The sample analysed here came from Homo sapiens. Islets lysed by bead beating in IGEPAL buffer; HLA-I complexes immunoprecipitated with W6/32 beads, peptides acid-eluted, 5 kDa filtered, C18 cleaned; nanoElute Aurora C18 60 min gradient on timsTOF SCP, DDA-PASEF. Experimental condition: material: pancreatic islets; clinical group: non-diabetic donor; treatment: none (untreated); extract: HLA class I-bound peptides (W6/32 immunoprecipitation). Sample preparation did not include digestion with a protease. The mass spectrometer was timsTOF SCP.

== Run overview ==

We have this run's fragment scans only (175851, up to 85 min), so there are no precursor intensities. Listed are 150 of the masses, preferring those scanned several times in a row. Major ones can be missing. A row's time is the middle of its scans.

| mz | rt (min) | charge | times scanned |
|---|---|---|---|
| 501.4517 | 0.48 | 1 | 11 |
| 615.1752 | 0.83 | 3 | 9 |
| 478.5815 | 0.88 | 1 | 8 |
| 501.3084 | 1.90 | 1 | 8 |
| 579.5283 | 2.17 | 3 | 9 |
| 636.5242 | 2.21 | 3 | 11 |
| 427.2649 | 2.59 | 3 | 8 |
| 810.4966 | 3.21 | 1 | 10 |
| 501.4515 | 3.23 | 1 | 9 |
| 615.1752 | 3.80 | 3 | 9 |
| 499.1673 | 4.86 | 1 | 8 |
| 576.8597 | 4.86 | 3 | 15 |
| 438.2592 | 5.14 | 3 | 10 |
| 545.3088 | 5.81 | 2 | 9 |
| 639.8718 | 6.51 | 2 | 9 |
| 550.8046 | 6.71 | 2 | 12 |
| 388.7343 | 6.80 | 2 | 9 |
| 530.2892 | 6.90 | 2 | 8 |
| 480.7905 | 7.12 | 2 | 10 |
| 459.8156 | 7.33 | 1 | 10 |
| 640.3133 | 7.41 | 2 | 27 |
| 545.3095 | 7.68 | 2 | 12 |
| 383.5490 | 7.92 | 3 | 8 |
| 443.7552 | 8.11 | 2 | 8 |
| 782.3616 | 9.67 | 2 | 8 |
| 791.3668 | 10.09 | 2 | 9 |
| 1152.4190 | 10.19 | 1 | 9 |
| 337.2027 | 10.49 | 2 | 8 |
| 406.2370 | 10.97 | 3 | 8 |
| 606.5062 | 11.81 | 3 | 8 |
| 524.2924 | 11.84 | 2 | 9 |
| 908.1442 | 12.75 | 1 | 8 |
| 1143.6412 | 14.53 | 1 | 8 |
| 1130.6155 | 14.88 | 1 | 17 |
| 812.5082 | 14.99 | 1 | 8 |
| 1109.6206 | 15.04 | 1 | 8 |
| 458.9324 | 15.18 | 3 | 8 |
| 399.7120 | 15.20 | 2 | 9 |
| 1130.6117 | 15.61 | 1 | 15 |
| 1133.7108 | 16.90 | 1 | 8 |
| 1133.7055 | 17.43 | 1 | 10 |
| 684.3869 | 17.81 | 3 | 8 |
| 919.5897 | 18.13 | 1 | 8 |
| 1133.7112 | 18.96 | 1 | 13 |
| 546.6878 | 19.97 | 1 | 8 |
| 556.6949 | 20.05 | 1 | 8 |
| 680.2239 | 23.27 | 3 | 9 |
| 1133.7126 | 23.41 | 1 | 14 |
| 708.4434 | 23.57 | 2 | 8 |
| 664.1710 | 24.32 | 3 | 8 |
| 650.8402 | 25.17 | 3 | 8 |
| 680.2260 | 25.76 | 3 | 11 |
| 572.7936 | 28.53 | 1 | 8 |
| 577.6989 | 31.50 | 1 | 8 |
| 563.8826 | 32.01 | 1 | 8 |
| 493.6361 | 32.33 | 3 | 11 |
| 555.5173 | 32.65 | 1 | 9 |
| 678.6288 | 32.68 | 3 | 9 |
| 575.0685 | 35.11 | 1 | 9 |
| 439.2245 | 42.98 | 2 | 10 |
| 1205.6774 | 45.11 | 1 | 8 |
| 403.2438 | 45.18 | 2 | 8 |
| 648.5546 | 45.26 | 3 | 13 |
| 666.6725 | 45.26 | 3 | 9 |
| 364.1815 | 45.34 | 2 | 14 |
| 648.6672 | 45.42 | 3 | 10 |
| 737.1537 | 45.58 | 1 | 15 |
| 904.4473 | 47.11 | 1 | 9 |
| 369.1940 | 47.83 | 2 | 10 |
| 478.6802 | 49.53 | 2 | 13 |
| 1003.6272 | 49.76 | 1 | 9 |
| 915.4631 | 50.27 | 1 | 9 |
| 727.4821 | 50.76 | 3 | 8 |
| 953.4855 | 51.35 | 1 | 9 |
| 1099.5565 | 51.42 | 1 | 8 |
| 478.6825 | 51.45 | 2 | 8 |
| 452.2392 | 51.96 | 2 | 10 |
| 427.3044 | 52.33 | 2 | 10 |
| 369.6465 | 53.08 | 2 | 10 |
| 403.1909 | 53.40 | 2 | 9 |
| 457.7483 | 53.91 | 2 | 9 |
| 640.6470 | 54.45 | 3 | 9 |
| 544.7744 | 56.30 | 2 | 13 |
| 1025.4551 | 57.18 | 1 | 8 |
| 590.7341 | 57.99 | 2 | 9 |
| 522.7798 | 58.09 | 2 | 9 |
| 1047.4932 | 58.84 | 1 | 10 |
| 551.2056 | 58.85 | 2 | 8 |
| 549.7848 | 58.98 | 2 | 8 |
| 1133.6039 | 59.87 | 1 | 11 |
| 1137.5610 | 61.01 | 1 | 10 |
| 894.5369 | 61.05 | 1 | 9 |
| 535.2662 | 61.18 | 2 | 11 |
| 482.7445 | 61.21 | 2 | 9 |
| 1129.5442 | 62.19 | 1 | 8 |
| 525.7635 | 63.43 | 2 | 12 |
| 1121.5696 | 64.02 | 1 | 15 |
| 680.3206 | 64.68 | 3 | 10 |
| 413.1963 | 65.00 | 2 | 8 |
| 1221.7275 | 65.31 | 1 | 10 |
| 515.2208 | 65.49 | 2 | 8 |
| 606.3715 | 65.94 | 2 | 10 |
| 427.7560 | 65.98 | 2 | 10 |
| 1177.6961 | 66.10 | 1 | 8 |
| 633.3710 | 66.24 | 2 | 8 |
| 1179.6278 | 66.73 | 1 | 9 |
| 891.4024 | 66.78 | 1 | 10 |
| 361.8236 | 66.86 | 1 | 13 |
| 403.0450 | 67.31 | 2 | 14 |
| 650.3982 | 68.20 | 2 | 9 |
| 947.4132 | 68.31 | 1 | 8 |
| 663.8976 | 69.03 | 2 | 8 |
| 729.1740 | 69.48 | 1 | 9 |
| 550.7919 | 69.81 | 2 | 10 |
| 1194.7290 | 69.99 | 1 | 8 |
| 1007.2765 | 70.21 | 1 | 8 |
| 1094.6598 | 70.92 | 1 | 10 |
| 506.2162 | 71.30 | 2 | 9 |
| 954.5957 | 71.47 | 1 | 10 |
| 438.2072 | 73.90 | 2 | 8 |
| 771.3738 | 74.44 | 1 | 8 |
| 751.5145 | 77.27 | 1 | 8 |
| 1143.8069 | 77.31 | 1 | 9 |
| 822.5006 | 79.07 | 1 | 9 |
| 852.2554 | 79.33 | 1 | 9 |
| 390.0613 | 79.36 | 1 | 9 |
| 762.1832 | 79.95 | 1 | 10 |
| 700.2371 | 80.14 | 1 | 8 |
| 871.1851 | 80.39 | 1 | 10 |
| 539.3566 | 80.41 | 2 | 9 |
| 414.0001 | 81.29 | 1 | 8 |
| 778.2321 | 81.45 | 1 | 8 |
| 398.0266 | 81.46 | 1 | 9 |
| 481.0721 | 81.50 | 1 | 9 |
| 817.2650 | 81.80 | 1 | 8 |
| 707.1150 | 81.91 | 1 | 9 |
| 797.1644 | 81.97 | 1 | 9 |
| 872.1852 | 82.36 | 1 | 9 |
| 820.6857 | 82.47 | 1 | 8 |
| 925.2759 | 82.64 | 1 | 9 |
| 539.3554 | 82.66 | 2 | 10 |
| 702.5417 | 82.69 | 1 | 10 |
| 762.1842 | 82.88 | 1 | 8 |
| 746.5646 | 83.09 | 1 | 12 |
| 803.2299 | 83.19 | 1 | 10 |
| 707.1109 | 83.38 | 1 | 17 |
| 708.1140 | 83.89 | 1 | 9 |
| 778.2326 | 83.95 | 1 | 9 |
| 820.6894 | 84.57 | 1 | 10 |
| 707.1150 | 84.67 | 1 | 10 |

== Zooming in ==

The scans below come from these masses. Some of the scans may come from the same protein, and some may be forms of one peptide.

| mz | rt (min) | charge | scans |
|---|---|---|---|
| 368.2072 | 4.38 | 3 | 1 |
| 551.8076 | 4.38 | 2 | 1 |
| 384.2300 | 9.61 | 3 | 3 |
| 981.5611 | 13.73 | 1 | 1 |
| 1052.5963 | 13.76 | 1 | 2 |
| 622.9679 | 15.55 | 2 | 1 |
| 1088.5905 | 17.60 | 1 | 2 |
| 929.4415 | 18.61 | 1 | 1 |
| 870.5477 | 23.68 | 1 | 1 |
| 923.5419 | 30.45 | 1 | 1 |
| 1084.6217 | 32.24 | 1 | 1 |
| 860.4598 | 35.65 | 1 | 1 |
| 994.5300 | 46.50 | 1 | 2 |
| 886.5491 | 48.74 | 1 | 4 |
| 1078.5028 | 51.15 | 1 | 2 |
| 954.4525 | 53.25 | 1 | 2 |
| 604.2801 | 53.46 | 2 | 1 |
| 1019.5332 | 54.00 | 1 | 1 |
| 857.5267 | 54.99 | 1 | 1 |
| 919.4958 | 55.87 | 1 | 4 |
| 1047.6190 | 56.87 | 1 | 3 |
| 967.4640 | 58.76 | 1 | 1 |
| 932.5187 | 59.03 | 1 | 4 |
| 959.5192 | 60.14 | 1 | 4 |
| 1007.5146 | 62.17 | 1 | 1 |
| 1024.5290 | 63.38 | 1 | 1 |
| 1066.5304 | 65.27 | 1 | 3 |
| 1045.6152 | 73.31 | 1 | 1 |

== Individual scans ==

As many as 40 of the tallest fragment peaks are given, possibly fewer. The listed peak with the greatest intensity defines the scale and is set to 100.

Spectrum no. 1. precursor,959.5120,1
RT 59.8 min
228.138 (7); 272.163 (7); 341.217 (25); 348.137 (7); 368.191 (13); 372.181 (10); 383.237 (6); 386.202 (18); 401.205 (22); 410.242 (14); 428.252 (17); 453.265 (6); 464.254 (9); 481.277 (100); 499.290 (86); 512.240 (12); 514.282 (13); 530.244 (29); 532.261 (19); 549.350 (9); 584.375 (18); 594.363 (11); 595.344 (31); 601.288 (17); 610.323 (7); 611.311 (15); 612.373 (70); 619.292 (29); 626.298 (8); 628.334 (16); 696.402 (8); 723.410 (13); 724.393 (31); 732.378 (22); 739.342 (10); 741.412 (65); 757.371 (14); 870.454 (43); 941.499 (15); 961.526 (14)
Ions assigned: 348.137 y(3) +EEA | 532.261 y(5) +AL | 619.292 y(6) +S | 732.378 y(7) +I | 228.138 b(2) +NL | 341.217 b(3) +I | 428.252 b(4) +S | 499.290 b(5) +A | 612.373 b(6) +L | 741.412 b(7) +E | 870.454 b(8) +E | 601.288 y(6)-H2O | 410.242 b(4)-H2O | 481.277 b(5)-H2O | 594.363 b(6)-H2O | 595.344 b(6)-NH3 | 723.410 b(7)-H2O | 724.393 b(7)-NH3 | 584.375 a(6) | 941.499 precursor-H2O | 272.163 internal ISA | 372.181 internal LEE | 401.205 internal SALE
Peptide: NLISALEEA (confidence 99%)

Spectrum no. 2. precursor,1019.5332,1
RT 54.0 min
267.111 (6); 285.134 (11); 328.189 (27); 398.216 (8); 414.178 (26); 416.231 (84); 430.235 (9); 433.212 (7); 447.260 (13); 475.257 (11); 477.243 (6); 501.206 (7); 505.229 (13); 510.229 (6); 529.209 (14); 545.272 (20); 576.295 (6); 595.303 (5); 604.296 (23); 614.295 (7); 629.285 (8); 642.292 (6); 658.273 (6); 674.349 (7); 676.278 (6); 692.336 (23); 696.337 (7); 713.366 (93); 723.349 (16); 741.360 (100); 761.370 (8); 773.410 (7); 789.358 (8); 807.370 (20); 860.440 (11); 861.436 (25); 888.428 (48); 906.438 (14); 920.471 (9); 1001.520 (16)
Ions assigned: 416.231 y(3) +HFL | 545.272 y(4) +E | 692.336 y(5) +F | 807.370 y(6) +D | 328.189 b(3) +VLD | 475.257 b(4) +F | 604.296 b(5) +E | 741.360 b(6) +H | 888.428 b(7) +F | 398.216 y(3)-H2O | 789.358 y(6)-H2O | 723.349 b(6)-H2O | 447.260 a(4) | 713.366 a(6) | 860.440 a(7) | 1001.520 precursor-H2O | 267.111 internal EH | 285.134 internal HF | 414.178 internal FEH | 505.229 internal LDFE | 529.209 internal DFEH
Peptide: VLDFEHFL (confidence 99%)

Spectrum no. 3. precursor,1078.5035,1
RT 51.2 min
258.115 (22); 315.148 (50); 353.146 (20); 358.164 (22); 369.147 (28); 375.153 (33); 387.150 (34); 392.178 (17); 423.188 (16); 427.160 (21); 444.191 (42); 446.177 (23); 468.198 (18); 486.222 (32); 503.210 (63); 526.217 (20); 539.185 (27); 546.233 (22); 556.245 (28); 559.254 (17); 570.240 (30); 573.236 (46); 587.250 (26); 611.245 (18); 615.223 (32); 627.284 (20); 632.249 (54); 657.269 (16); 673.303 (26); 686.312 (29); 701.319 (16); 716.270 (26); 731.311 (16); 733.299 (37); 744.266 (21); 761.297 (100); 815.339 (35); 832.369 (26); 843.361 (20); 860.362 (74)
Ions assigned: 375.153 b(3) +GMW | 503.210 b(4) +Q | 632.249 b(5) +E | 761.297 b(6) +E | 860.362 b(7) +V | 615.223 b(5)-NH3 | 744.266 b(6)-NH3 | 843.361 b(7)-NH3 | 733.299 a(6) | 832.369 a(7) | 358.164 internal EEV | 369.147 internal QEE-H2O | 387.150 internal QEE | 444.191 internal WQE | 486.222 internal QEEV | 573.236 internal WQEE
Peptide: GMWQEEVTV (confidence 99%)

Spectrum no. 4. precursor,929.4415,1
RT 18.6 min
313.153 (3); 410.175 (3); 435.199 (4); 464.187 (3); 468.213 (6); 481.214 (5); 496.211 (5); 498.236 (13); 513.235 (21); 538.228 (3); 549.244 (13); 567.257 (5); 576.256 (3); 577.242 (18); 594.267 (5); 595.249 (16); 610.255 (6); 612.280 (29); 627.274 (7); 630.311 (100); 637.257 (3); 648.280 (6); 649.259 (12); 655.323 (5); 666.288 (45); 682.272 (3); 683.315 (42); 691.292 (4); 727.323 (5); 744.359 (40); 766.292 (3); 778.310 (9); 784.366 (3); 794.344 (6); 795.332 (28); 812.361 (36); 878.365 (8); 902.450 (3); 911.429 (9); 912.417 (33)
Ions assigned: 630.311 y(6) | 744.359 y(7) +N | 498.236 b(5) | 612.280 b(6) +N | 683.315 b(7) +A | 812.361 b(8) +E | 594.267 b(6)-H2O | 595.249 b(6)-NH3 | 666.288 b(7)-NH3 | 794.344 b(8)-H2O | 795.332 b(8)-NH3 | 655.323 a(7) | 784.366 a(8) | 911.429 precursor-H2O | 912.417 precursor-NH3 | 313.153 internal NPT | 513.235 internal PTNAE
Peptide: GQNPTNAEV (confidence 99%)

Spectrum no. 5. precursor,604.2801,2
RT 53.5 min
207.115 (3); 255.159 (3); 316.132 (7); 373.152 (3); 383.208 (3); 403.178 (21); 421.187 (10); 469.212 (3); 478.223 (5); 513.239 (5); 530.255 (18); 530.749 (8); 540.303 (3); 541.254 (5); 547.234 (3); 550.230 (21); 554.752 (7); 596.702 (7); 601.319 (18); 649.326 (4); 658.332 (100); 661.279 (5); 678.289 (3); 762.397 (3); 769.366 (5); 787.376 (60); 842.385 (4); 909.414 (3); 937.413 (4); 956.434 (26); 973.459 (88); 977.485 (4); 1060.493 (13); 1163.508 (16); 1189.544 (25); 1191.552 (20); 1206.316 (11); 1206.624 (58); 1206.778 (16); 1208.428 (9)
Ions assigned: 383.208 y(3) +QHV | 601.319 y(5) +AF | 658.332 y(6) +G | 787.376 y(7) +E | 973.459 y(8) +W | 1060.493 y(9) +S | 530.749 y(9)²⁺ | 421.187 b(3) +FSW | 550.230 b(4) +E | 678.289 b(6) +GA | 513.239 y(4)-NH3 | 769.366 y(7)-H2O | 956.434 y(8)-NH3 | 478.223 y(8)-H2O²⁺ | 403.178 b(3)-H2O | 207.115 a(2) | 316.132 internal WE | 373.152 internal WEG
Peptide: FSWEGAFQHV (confidence 99%)

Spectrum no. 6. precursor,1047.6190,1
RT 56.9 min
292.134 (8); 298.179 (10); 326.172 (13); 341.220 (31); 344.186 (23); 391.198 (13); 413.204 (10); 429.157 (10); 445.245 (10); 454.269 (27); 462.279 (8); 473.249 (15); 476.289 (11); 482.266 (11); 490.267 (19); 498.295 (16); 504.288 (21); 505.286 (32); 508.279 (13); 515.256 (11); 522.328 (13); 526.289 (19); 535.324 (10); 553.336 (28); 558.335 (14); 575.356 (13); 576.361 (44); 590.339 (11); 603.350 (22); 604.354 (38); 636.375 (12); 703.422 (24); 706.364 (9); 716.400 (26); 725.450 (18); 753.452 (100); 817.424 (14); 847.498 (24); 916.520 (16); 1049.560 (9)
Ions assigned: 522.328 y(4) | 847.498 y(7) +PDI | 298.179 b(3) +SLP | 413.204 b(4) +D | 526.289 b(5) +I | 753.452 b(7) +KV | 916.520 b(8) +Y | 508.279 b(5)-H2O | 636.375 b(6)-H2O | 498.295 a(5) | 725.450 a(7) | 326.172 internal LPD | 454.269 internal PDIK | 553.336 internal PDIKV | 716.400 internal PDIKVY
Peptide: SLPDIKVYL (confidence 99%)

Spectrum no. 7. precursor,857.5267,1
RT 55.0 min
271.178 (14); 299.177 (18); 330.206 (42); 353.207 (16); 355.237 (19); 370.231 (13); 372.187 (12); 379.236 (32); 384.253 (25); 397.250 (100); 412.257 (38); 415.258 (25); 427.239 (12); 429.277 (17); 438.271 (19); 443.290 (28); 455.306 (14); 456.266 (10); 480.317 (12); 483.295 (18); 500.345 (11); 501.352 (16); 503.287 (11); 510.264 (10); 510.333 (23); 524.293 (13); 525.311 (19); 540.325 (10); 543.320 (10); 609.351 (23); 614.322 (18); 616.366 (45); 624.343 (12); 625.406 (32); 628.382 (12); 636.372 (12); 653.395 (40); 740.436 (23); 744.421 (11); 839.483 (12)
Ions assigned: 503.287 y(6) | 616.366 y(7) +L | 744.421 y(8) +Q | 355.237 b(3) +LQL | 412.257 b(4) +G | 483.295 b(5) +A | 540.325 b(6) +G | 653.395 b(7) +L | 740.436 b(8) +S | 636.372 b(7)-NH3 | 455.306 a(5) | 625.406 a(7) | 839.483 precursor-H2O | 299.177 internal QLG
Peptide: LQLGAGLSV (confidence 99%)

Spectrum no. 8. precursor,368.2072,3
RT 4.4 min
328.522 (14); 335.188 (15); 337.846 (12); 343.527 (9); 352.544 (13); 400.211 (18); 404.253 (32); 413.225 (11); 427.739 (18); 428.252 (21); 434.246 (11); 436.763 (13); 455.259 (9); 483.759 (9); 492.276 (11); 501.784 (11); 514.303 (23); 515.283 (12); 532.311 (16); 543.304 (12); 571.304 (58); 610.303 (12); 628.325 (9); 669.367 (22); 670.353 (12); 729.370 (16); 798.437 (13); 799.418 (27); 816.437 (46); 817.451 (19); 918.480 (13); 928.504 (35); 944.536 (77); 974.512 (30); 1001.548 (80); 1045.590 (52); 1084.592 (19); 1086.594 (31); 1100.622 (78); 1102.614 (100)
Ions assigned: 404.253 y(4) | 532.311 y(5) +Q | 669.367 y(6) +H | 335.188 y(6)²⁺ | 816.437 y(7) +F | 944.536 y(8) +K | 1045.590 y(9) +T | 434.246 b(4) | 571.304 b(5) +H | 514.303 y(5)-H2O | 515.283 y(5)-NH3 | 798.437 y(7)-H2O | 799.418 y(7)-NH3 | 400.211 y(7)-NH3²⁺ | 543.304 a(5) | 1102.614 precursor | 413.225 internal KFH | 817.451 y(7) 13C
Peptide: GTKFHQSIGK (confidence 99%)

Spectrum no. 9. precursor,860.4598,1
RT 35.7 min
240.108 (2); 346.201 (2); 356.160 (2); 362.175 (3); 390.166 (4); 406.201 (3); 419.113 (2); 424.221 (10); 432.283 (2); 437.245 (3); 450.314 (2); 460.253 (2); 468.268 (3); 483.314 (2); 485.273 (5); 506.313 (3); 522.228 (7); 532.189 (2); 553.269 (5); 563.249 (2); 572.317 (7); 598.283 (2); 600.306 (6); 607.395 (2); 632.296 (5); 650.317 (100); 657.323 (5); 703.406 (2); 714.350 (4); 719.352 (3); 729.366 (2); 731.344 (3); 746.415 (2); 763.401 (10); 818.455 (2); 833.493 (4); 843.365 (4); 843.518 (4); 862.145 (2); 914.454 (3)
Ions assigned: 424.221 y(4) | 553.269 y(5) +E | 650.317 y(6) +P | 763.401 y(7) +L | 437.245 b(4) | 600.306 b(5) +Y | 657.323 b(6) +G | 714.350 b(7) +G | 572.317 a(5) | 390.166 internal PEY
Peptide: PLPEYGGK (confidence 99%)

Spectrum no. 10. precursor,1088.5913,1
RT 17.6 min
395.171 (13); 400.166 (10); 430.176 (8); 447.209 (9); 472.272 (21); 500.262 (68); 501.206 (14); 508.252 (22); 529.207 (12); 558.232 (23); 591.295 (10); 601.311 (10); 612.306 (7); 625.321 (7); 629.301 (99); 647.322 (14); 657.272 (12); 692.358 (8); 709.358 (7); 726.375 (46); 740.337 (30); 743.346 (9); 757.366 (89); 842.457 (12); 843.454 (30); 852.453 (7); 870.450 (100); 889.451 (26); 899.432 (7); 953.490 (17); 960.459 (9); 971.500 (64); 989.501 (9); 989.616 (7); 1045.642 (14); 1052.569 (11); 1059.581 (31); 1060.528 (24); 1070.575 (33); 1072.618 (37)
Ions assigned: 726.375 y(6) | 889.451 y(7) +Y | 960.459 y(8) +A | 500.262 b(4) | 629.301 b(5) +E | 757.366 b(6) +Q | 870.450 b(7) +L | 971.500 b(8) +T | 709.358 y(6)-NH3 | 740.337 b(6)-NH3 | 852.453 b(7)-H2O | 953.490 b(8)-H2O | 472.272 a(4) | 601.311 a(5) | 842.457 a(7) | 1070.575 precursor-H2O | 395.171 internal HEQ | 430.176 internal YHE | 501.206 internal AYHE | 508.252 internal HEQL | 558.232 internal YHEQ
Peptide: KAYHEQLTV (confidence 99%)

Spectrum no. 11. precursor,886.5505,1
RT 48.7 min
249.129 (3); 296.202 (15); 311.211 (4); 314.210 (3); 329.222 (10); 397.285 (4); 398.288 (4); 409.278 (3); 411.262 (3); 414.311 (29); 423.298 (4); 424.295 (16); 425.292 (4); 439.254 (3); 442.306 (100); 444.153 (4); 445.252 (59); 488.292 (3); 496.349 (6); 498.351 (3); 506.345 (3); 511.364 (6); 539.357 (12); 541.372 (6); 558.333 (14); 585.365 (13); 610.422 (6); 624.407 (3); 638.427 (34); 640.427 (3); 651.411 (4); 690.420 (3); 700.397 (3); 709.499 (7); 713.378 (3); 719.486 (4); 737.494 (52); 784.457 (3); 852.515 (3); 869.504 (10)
Ions assigned: 249.129 y(2) +VM | 445.252 y(4) +PV | 558.333 y(5) +I | 329.222 b(3) +KSI | 442.306 b(4) +I | 539.357 b(5) +P | 638.427 b(6) +V | 737.494 b(7) +V | 424.295 b(4)-H2O | 719.486 b(7)-H2O | 414.311 a(4) | 511.364 a(5) | 709.499 a(7) | 296.202 internal PVV | 314.210 internal SII | 409.278 internal IPVV | 411.262 internal SIIP | 423.298 internal IIPV | 425.292 b(4)-H2O 13C
Peptide: KSIIPVVM (confidence 99%)

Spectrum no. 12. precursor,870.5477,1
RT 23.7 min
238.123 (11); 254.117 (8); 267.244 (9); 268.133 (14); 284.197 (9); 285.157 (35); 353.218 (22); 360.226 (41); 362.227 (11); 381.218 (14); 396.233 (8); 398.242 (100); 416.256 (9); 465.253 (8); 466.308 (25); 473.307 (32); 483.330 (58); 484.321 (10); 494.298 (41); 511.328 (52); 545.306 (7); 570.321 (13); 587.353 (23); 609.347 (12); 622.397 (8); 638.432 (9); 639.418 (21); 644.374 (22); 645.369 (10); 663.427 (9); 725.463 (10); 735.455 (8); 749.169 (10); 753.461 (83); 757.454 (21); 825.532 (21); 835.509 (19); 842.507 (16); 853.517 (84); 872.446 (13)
Ions assigned: 360.226 y(3) +KNV | 473.307 y(4) +I | 587.353 y(5) +N | 644.374 y(6) +G | 757.454 y(7) +L | 284.197 b(3) +LLG | 398.242 b(4) +N | 511.328 b(5) +I | 639.418 b(6) +K | 753.461 b(7) +N | 570.321 y(5)-NH3 | 381.218 b(4)-NH3 | 494.298 b(5)-NH3 | 622.397 b(6)-NH3 | 735.455 b(7)-H2O | 483.330 a(5) | 725.463 a(7) | 853.517 precursor-NH3 | 285.157 internal LGN | 645.369 y(6) 13C
Peptide: LLGNIKNV (confidence 99%)

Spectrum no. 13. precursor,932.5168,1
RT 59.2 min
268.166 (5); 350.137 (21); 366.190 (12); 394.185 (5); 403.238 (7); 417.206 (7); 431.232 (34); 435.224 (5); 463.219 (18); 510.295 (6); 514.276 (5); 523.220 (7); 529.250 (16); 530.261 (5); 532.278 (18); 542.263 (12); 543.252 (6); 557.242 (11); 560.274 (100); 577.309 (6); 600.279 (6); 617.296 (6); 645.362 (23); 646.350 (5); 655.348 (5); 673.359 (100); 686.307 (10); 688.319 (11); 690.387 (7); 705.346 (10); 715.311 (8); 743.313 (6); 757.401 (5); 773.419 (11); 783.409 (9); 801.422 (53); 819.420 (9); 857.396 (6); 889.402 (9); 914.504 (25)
Ions assigned: 268.166 b(3) +PLG | 431.232 b(4) +Y | 560.274 b(5) +E | 673.359 b(6) +I | 801.422 b(7) +Q | 705.346 y(6)-NH3 | 542.263 b(5)-H2O | 655.348 b(6)-H2O | 783.409 b(7)-H2O | 403.238 a(4) | 532.278 a(5) | 645.362 a(6) | 773.419 a(7) | 914.504 precursor-H2O | 350.137 internal GYE | 463.219 internal LGYE
Peptide: PLGYEIQL (confidence 99%)

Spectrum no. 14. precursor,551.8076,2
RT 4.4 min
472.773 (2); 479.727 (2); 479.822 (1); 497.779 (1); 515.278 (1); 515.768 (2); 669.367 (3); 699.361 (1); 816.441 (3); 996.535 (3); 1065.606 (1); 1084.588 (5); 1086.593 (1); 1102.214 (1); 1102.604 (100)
Ions assigned: 669.367 y(6) | 816.441 y(7) +F | 472.773 y(8)²⁺ +K | 699.361 b(6) | 515.278 y(5)-NH3 | 1102.604 precursor
Peptide: GTKFHQSIGK (confidence 90%)

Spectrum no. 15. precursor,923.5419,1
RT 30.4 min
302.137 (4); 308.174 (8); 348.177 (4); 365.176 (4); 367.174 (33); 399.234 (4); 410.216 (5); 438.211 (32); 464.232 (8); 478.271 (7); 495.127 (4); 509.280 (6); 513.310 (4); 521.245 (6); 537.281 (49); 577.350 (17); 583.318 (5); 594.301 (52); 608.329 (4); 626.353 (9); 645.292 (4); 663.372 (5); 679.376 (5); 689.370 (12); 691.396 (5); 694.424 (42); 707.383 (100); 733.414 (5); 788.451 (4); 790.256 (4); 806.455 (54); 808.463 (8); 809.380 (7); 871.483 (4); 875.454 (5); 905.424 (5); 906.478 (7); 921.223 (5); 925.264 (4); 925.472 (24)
Ions assigned: 694.424 y(7) | 367.174 b(3) +TQH | 438.211 b(4) +A | 537.281 b(5) +V | 594.301 b(6) +G | 707.383 b(7) +I | 806.455 b(8) +V | 689.370 b(7)-H2O | 788.451 b(8)-H2O | 410.216 a(4) | 509.280 a(5) | 308.174 internal HAV
Peptide: TQHAVGIVV (confidence 99%)

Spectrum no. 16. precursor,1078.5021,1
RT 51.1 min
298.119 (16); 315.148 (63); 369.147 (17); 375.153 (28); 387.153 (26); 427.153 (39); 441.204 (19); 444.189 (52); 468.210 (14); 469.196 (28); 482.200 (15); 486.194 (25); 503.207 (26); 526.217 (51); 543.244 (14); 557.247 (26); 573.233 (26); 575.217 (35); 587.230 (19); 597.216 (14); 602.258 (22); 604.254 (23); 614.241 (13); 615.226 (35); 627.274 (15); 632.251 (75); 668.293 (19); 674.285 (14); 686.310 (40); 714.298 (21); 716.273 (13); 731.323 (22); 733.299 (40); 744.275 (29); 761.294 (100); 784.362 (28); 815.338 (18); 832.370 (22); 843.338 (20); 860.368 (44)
The same precursor as scan 3 and at about the same time. Shared peaks include that scan's b(3), b(4), b(5), b(6) and b(7).
Ions assigned: 375.153 b(3) +GMW | 503.207 b(4) +Q | 632.251 b(5) +E | 761.294 b(6) +E | 860.368 b(7) +V | 614.241 b(5)-H2O | 615.226 b(5)-NH3 | 744.275 b(6)-NH3 | 843.338 b(7)-NH3 | 604.254 a(5) | 733.299 a(6) | 832.370 a(7) | 369.147 internal QEE-H2O | 387.153 internal QEE | 444.189 internal WQE | 573.233 internal WQEE
Peptide: GMWQEEVTV (confidence 99%)

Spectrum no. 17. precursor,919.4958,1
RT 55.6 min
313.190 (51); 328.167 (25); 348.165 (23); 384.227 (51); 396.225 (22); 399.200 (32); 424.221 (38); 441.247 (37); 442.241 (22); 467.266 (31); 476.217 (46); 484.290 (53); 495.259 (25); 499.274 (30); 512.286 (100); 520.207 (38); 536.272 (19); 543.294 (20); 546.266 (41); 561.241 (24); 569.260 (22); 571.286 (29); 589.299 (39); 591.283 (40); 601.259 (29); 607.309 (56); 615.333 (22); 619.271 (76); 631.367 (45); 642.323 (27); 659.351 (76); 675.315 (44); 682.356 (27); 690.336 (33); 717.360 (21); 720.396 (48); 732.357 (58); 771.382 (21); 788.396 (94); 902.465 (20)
Ions assigned: 536.272 y(5) | 607.309 y(6) +A | 720.396 y(7) +I | 313.190 b(3) +AQI | 384.227 b(4) +A | 441.247 b(5) +G | 512.286 b(6) +A | 659.351 b(7) +F | 788.396 b(8) +E | 589.299 y(6)-H2O | 424.221 b(5)-NH3 | 495.259 b(6)-NH3 | 642.323 b(7)-NH3 | 771.382 b(8)-NH3 | 484.290 a(6) | 631.367 a(7) | 902.465 precursor-NH3
Peptide: AQIAGAFEI (confidence 99%)

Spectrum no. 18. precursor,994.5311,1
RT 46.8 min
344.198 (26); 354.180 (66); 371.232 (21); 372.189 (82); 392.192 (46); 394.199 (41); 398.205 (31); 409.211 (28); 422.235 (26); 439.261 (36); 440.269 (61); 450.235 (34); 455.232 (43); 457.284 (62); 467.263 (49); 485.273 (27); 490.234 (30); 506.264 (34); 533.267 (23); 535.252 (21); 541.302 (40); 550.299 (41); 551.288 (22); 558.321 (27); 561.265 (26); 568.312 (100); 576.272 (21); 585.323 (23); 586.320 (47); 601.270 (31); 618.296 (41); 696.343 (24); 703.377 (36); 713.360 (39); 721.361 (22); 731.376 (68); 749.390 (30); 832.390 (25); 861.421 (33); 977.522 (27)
Ions assigned: 409.211 y(3) +YQV | 372.189 b(4) | 485.273 b(5) +L | 586.320 b(6) +T | 749.390 b(7) +Y | 354.180 b(4)-H2O | 467.263 b(5)-H2O | 568.312 b(6)-H2O | 731.376 b(7)-H2O | 344.198 a(4) | 457.284 a(5) | 558.321 a(6) | 506.264 internal LTYQ
Peptide: GLNSLTYQV (confidence 99%)

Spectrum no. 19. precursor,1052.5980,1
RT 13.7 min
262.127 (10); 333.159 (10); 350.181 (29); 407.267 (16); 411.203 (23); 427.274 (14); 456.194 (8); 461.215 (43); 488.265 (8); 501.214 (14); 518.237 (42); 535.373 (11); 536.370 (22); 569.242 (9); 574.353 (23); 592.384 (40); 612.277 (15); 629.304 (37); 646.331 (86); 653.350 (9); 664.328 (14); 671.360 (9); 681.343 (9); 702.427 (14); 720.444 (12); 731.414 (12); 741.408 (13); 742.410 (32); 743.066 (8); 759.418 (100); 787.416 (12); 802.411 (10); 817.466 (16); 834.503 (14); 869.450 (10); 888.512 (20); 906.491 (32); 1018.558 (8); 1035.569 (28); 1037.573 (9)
Ions assigned: 407.267 y(3) +IFK | 592.384 y(5) +GK | 720.444 y(6) +Q | 333.159 b(3) +AFN | 461.215 b(4) +Q | 518.237 b(5) +G | 646.331 b(6) +K | 759.418 b(7) +I | 906.491 b(8) +F | 817.466 y(7)-NH3 | 501.214 b(5)-NH3 | 629.304 b(6)-NH3 | 741.408 b(7)-H2O | 731.414 a(7) | 1035.569 precursor-NH3 | 427.274 internal QGKI
Peptide: AFNQGKIFK (confidence 99%)

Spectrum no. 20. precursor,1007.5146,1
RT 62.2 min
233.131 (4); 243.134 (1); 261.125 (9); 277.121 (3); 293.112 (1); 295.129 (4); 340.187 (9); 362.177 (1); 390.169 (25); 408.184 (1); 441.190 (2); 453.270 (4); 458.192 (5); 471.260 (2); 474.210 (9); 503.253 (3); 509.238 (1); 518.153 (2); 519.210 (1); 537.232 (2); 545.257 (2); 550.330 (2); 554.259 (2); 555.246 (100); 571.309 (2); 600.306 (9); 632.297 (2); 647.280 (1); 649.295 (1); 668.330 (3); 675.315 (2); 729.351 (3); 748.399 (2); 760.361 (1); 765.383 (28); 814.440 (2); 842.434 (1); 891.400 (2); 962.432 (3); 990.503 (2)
Ions assigned: 295.129 y(2) +EF | 458.192 y(3) +Y | 555.246 y(4) +P | 668.330 y(5) +I | 765.383 y(6) +P | 243.134 b(2) +LE | 340.187 b(3) +P | 453.270 b(4) +I | 550.330 b(5) +P | 842.434 b(7) +YE | 277.121 y(2)-H2O | 537.232 y(4)-H2O | 814.440 a(7) | 233.131 internal PY-CO | 261.125 internal PY | 293.112 internal YE | 390.169 internal PYE | 471.260 internal PIPY | 503.253 internal IPYE | 600.306 internal PIPYE
Peptide: LEPIPYEF (confidence 99%)

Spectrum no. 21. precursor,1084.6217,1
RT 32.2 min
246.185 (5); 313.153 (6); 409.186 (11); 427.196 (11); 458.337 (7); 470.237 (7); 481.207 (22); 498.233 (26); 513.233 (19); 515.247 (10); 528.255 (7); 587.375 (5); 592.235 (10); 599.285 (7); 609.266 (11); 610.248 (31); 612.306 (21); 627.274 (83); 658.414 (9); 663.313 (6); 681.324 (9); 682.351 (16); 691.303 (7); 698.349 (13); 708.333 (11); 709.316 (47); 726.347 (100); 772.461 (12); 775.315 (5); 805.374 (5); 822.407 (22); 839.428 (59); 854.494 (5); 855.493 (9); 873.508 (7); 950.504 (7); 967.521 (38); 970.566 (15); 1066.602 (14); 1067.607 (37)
Ions assigned: 246.185 y(2) +KV | 458.337 y(4) +VL | 587.375 y(5) +E | 658.414 y(6) +A | 772.461 y(7) +N | 873.508 y(8) +T | 970.566 y(9) +P | 313.153 b(3) +NPT | 427.196 b(4) +N | 498.233 b(5) +A | 627.274 b(6) +E | 726.347 b(7) +V | 839.428 b(8) +L | 967.521 b(9) +K | 855.493 y(8)-H2O | 481.207 b(5)-NH3 | 609.266 b(6)-H2O | 610.248 b(6)-NH3 | 708.333 b(7)-H2O | 709.316 b(7)-NH3 | 822.407 b(8)-NH3 | 950.504 b(9)-NH3 | 470.237 a(5) | 599.285 a(6) | 698.349 a(7) | 1066.602 precursor-H2O | 513.233 internal PTNAE | 612.306 internal PTNAEV
Peptide: NPTNAEVLKV (confidence 99%)

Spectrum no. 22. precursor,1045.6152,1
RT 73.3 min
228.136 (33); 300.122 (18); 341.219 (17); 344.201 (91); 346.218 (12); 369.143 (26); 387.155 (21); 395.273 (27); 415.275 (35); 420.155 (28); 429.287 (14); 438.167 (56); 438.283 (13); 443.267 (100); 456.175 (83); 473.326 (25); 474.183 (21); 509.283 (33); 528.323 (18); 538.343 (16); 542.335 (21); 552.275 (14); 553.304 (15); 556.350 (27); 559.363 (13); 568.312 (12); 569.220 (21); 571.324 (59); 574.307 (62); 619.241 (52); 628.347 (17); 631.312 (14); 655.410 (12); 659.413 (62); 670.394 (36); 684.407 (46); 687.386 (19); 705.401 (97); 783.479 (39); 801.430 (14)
Ions assigned: 509.283 y(4) | 705.401 y(6) +PV | 228.136 b(2) +VQ | 341.219 b(3) +I | 438.283 b(4) +P | 684.407 b(6) +VF | 783.479 b(7) +V | 344.201 y(3)-H2O | 346.218 internal VFV | 443.267 internal PVFV | 574.307 internal PVFVM
Peptide: VQIPVFVMI (confidence 99%)

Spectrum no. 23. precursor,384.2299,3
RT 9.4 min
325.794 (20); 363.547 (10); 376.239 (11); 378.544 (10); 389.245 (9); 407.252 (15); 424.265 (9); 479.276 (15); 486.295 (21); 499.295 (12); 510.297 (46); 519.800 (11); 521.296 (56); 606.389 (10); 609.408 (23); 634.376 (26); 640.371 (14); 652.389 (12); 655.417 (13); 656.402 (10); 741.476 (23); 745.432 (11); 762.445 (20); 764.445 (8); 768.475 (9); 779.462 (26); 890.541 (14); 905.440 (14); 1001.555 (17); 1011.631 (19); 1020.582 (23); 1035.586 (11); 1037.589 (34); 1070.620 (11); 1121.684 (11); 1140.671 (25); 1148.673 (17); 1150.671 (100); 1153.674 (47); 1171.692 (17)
Ions assigned: 389.245 y(3) +KEL | 1037.589 y(8) | 407.252 b(3) +IRH | 521.296 b(4) +N | 634.376 b(5) +I | 762.445 b(6) +Q | 890.541 b(7) +K | 510.297 b(8)²⁺ +E | 499.295 y(4)-H2O | 1020.582 y(8)-NH3 | 745.432 b(6)-NH3 | 1001.555 b(8)-H2O | 606.389 a(5) | 378.544 precursor-NH3³⁺ | 1150.671 precursor
Peptide: IRHNIQKEL (confidence 99%)

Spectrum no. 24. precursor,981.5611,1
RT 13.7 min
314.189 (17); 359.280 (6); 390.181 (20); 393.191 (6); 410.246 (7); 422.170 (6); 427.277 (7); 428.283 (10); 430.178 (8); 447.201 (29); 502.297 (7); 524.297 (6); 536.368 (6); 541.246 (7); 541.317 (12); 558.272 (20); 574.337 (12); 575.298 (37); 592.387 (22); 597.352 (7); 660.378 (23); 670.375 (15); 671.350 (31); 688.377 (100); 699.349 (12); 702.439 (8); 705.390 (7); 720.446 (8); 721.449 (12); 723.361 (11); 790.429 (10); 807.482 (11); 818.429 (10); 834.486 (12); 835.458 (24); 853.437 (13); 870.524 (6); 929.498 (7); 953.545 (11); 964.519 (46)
Relative to scan 19, this peptide measures about 71.04 Da lighter. Shared peaks include scan 19's y(5) and y(6). Moved by the same mass: scan 19's b(4) to 390.181 (b(3) here), b(5) to 447.201 (b(4) here), b(6) to 575.298 (b(5) here), b(7) to 688.377 (b(6) here), b(8) to 835.458 (b(7) here).
Ions assigned: 592.387 y(5) | 720.446 y(6) +Q | 834.486 y(7) +N | 390.181 b(3) +FNQ | 447.201 b(4) +G | 575.298 b(5) +K | 688.377 b(6) +I | 835.458 b(7) +F | 430.178 b(4)-NH3 | 558.272 b(5)-NH3 | 670.375 b(6)-H2O | 671.350 b(6)-NH3 | 818.429 b(7)-NH3 | 660.378 a(6) | 964.519 precursor-NH3 | 314.189 internal QGK
Peptide: FNQGKIFK (confidence 99%)

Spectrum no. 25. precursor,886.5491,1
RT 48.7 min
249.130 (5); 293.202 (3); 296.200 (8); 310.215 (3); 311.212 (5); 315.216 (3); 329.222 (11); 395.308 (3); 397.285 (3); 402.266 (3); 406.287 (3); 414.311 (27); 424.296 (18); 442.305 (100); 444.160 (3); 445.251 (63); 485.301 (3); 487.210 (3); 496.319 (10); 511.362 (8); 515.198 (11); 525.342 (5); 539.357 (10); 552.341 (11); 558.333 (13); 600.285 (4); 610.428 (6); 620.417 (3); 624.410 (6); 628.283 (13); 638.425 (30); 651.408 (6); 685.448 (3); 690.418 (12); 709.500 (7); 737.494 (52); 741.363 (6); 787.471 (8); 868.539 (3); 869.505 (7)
Same precursor as scan 11 and at about the same time. Recurring here: scan 11's b(3), b(4), b(5), b(6), b(7), y(2), y(4) and y(5).
Ions assigned: 249.130 y(2) +VM | 445.251 y(4) +PV | 558.333 y(5) +I | 329.222 b(3) +KSI | 442.305 b(4) +I | 539.357 b(5) +P | 638.425 b(6) +V | 737.494 b(7) +V | 424.296 b(4)-H2O | 620.417 b(6)-H2O | 414.311 a(4) | 511.362 a(5) | 610.428 a(6) | 709.500 a(7) | 868.539 precursor-H2O | 296.200 internal PVV | 310.215 internal IPV
Peptide: KSIIPVVM (confidence 99%)

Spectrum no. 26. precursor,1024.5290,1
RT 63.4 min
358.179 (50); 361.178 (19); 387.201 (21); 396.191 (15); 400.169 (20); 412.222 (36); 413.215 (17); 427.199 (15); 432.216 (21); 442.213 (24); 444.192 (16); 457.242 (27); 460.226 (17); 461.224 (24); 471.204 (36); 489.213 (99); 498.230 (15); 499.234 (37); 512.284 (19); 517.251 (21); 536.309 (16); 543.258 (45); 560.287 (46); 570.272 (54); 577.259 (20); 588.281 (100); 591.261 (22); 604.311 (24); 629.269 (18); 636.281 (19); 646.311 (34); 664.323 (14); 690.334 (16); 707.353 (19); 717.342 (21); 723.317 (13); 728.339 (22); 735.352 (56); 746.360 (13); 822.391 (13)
Ions assigned: 536.309 y(5) | 358.179 b(5) | 489.213 b(6) +M | 588.281 b(7) +V | 735.352 b(8) +F | 822.391 b(9) +S | 471.204 b(6)-H2O | 570.272 b(7)-H2O | 717.342 b(8)-H2O | 461.224 a(6) | 560.287 a(7) | 707.353 a(8)
Peptide: GASAAMVFSAL (confidence 99%)

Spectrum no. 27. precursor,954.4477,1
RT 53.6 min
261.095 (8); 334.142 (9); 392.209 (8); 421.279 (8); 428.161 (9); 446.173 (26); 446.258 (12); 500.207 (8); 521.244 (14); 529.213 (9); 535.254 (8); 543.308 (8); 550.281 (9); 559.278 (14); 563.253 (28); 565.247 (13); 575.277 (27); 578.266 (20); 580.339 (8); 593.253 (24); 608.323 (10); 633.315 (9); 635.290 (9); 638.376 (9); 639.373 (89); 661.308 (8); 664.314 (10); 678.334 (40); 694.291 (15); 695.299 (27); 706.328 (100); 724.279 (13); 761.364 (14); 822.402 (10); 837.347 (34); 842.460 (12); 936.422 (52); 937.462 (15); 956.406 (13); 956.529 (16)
Ions assigned: 563.253 y(6) | 694.291 y(7) +M | 392.209 b(3) +FIM | 521.244 b(4) +E | 578.266 b(5) +G | 635.290 b(6) +G | 706.328 b(7) +A | 678.334 a(7) | 936.422 precursor-H2O
Peptide: FIMEGGAMV (confidence 99%)

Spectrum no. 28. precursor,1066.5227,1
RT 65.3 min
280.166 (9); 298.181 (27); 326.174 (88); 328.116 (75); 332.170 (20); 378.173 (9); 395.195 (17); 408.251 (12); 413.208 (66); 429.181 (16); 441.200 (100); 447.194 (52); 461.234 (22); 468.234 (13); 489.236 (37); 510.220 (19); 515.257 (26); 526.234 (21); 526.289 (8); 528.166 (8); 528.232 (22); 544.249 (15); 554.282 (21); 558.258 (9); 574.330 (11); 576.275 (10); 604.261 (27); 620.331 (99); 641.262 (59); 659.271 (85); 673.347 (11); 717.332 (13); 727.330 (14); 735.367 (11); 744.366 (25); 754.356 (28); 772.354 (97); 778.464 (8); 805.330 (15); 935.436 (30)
Ions assigned: 408.251 y(3) +IYL | 620.331 y(5) +PD | 735.367 y(6) +D | 332.170 b(3) +SMI | 447.194 b(4) +D | 544.249 b(5) +P | 659.271 b(6) +D | 772.354 b(7) +I | 935.436 b(8) +Y | 717.332 y(6)-H2O | 429.181 b(4)-H2O | 526.234 b(5)-H2O | 641.262 b(6)-H2O | 754.356 b(7)-H2O | 744.366 a(7) | 326.174 internal IDP | 328.116 internal DPD | 441.200 internal IDPD | 489.236 internal PDIY
Peptide: SMIDPDIYL (confidence 99%)

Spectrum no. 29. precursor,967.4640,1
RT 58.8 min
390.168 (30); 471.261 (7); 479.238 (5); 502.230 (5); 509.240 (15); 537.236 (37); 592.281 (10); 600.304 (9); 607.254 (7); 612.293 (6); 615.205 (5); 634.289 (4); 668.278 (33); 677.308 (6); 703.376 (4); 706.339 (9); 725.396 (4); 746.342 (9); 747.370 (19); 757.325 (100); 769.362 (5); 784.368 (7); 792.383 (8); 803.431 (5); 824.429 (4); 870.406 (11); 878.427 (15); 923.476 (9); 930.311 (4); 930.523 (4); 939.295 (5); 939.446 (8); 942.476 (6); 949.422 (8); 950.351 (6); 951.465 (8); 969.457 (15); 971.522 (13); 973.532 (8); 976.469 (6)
Ions assigned: 757.325 y(6) | 870.406 y(7) +I | 471.261 b(4) | 600.304 b(5) +E | 747.370 b(6) +F | 390.168 internal PYE | 537.236 internal PYEF | 668.278 internal PYEFM
Peptide: PIPYEFMA (confidence 99%)

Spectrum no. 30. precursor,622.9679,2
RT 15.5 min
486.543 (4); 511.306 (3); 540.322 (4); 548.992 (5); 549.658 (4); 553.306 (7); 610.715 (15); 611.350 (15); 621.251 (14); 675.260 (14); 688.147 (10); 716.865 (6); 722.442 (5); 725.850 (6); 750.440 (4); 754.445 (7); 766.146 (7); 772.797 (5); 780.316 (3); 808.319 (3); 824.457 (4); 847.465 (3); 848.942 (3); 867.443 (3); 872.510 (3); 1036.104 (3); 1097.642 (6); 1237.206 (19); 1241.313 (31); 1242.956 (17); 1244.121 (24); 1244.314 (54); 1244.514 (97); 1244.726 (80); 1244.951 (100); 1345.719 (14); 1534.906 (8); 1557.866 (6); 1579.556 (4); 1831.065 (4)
Ions assigned: no ion series assigned
Peptide: not identified

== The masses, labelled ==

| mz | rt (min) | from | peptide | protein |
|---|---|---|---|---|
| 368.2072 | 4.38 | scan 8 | GTKFHQSIGK | ASH2L |
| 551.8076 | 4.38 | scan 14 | GTKFHQSIGK | ASH2L |
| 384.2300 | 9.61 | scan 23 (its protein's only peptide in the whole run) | IRHNIQKEL | GALNT3 (rests on one peptide) |
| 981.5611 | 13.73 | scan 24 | FNQGKIFK | EEF1G |
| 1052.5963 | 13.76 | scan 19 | AFNQGKIFK | EEF1G |
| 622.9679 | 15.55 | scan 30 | no label | - |
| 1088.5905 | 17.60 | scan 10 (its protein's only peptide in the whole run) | KAYHEQLTV | TUBA1C (rests on one peptide) |
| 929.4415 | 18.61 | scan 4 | GQNPTNAEV | MYL6 (or a close relative) |
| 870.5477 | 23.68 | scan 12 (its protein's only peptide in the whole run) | LLGNIKNV | FKBP3 (rests on one peptide) |
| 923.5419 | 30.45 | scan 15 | TQHAVGIVV | RPL21 |
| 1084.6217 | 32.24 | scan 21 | NPTNAEVLKV | MYL6 (or a close relative) |
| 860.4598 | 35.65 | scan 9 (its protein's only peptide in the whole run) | PLPEYGGK | ATP5PB (rests on one peptide) |
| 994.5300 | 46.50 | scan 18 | GLNSLTYQV | B4GALT1 |
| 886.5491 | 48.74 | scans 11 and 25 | KSIIPVVM | ATP6V0C |
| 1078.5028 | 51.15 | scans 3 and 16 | GMWQEEVTV | VAT1 |
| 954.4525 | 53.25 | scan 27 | FIMEGGAMV | MCM5 |
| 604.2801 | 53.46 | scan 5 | FSWEGAFQHV | EEF1G |
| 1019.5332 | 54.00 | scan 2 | VLDFEHFL | MYL6 |
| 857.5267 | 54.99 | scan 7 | LQLGAGLSV | ATP6V0C |
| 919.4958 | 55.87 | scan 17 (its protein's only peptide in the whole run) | AQIAGAFEI | GIPC2 (rests on one peptide) |
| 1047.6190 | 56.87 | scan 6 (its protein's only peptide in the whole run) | SLPDIKVYL | RGS14 (rests on one peptide) |
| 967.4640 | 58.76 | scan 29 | PIPYEFMA | RPL21 |
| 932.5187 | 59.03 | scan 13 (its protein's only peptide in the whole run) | PLGYEIQL | NUP107 (rests on one peptide) |
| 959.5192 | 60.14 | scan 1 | NLISALEEA | GART |
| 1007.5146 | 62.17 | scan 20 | LEPIPYEF | RPL21 |
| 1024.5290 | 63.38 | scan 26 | GASAAMVFSAL | ATP6V0C |
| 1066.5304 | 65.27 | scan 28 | SMIDPDIYL | UBR3 |
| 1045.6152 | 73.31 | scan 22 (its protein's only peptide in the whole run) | VQIPVFVMI | CUTC (rests on one peptide) |

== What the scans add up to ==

- Scans 2, 4 and 21: 3 peptides of Myosin light polypeptide 6 (MYL6, P60660). These scans cover residues 40-51 and 64-71 of its 151 residues. 2 of the peptides could also come from a close relative.
- Scans 5, 19 and 24: 3 peptides of Elongation factor 1-gamma (EEF1G, P26641). These scans cover residues 417-426 and 429-437 of its 437 residues.
- Scans 7, 11, 25 and 26: 3 peptides of V-type proton ATPase 16 kDa proteolipid subunit c (ATP6V0C, P27449). These scans cover residues 18-28, 54-61 and 91-99 of its 155 residues.
- Scans 15, 20 and 29: 3 peptides of Large ribosomal subunit protein eL21 (RPL21, P46778). These scans cover residues 68-76 and 151-160 of its 160 residues.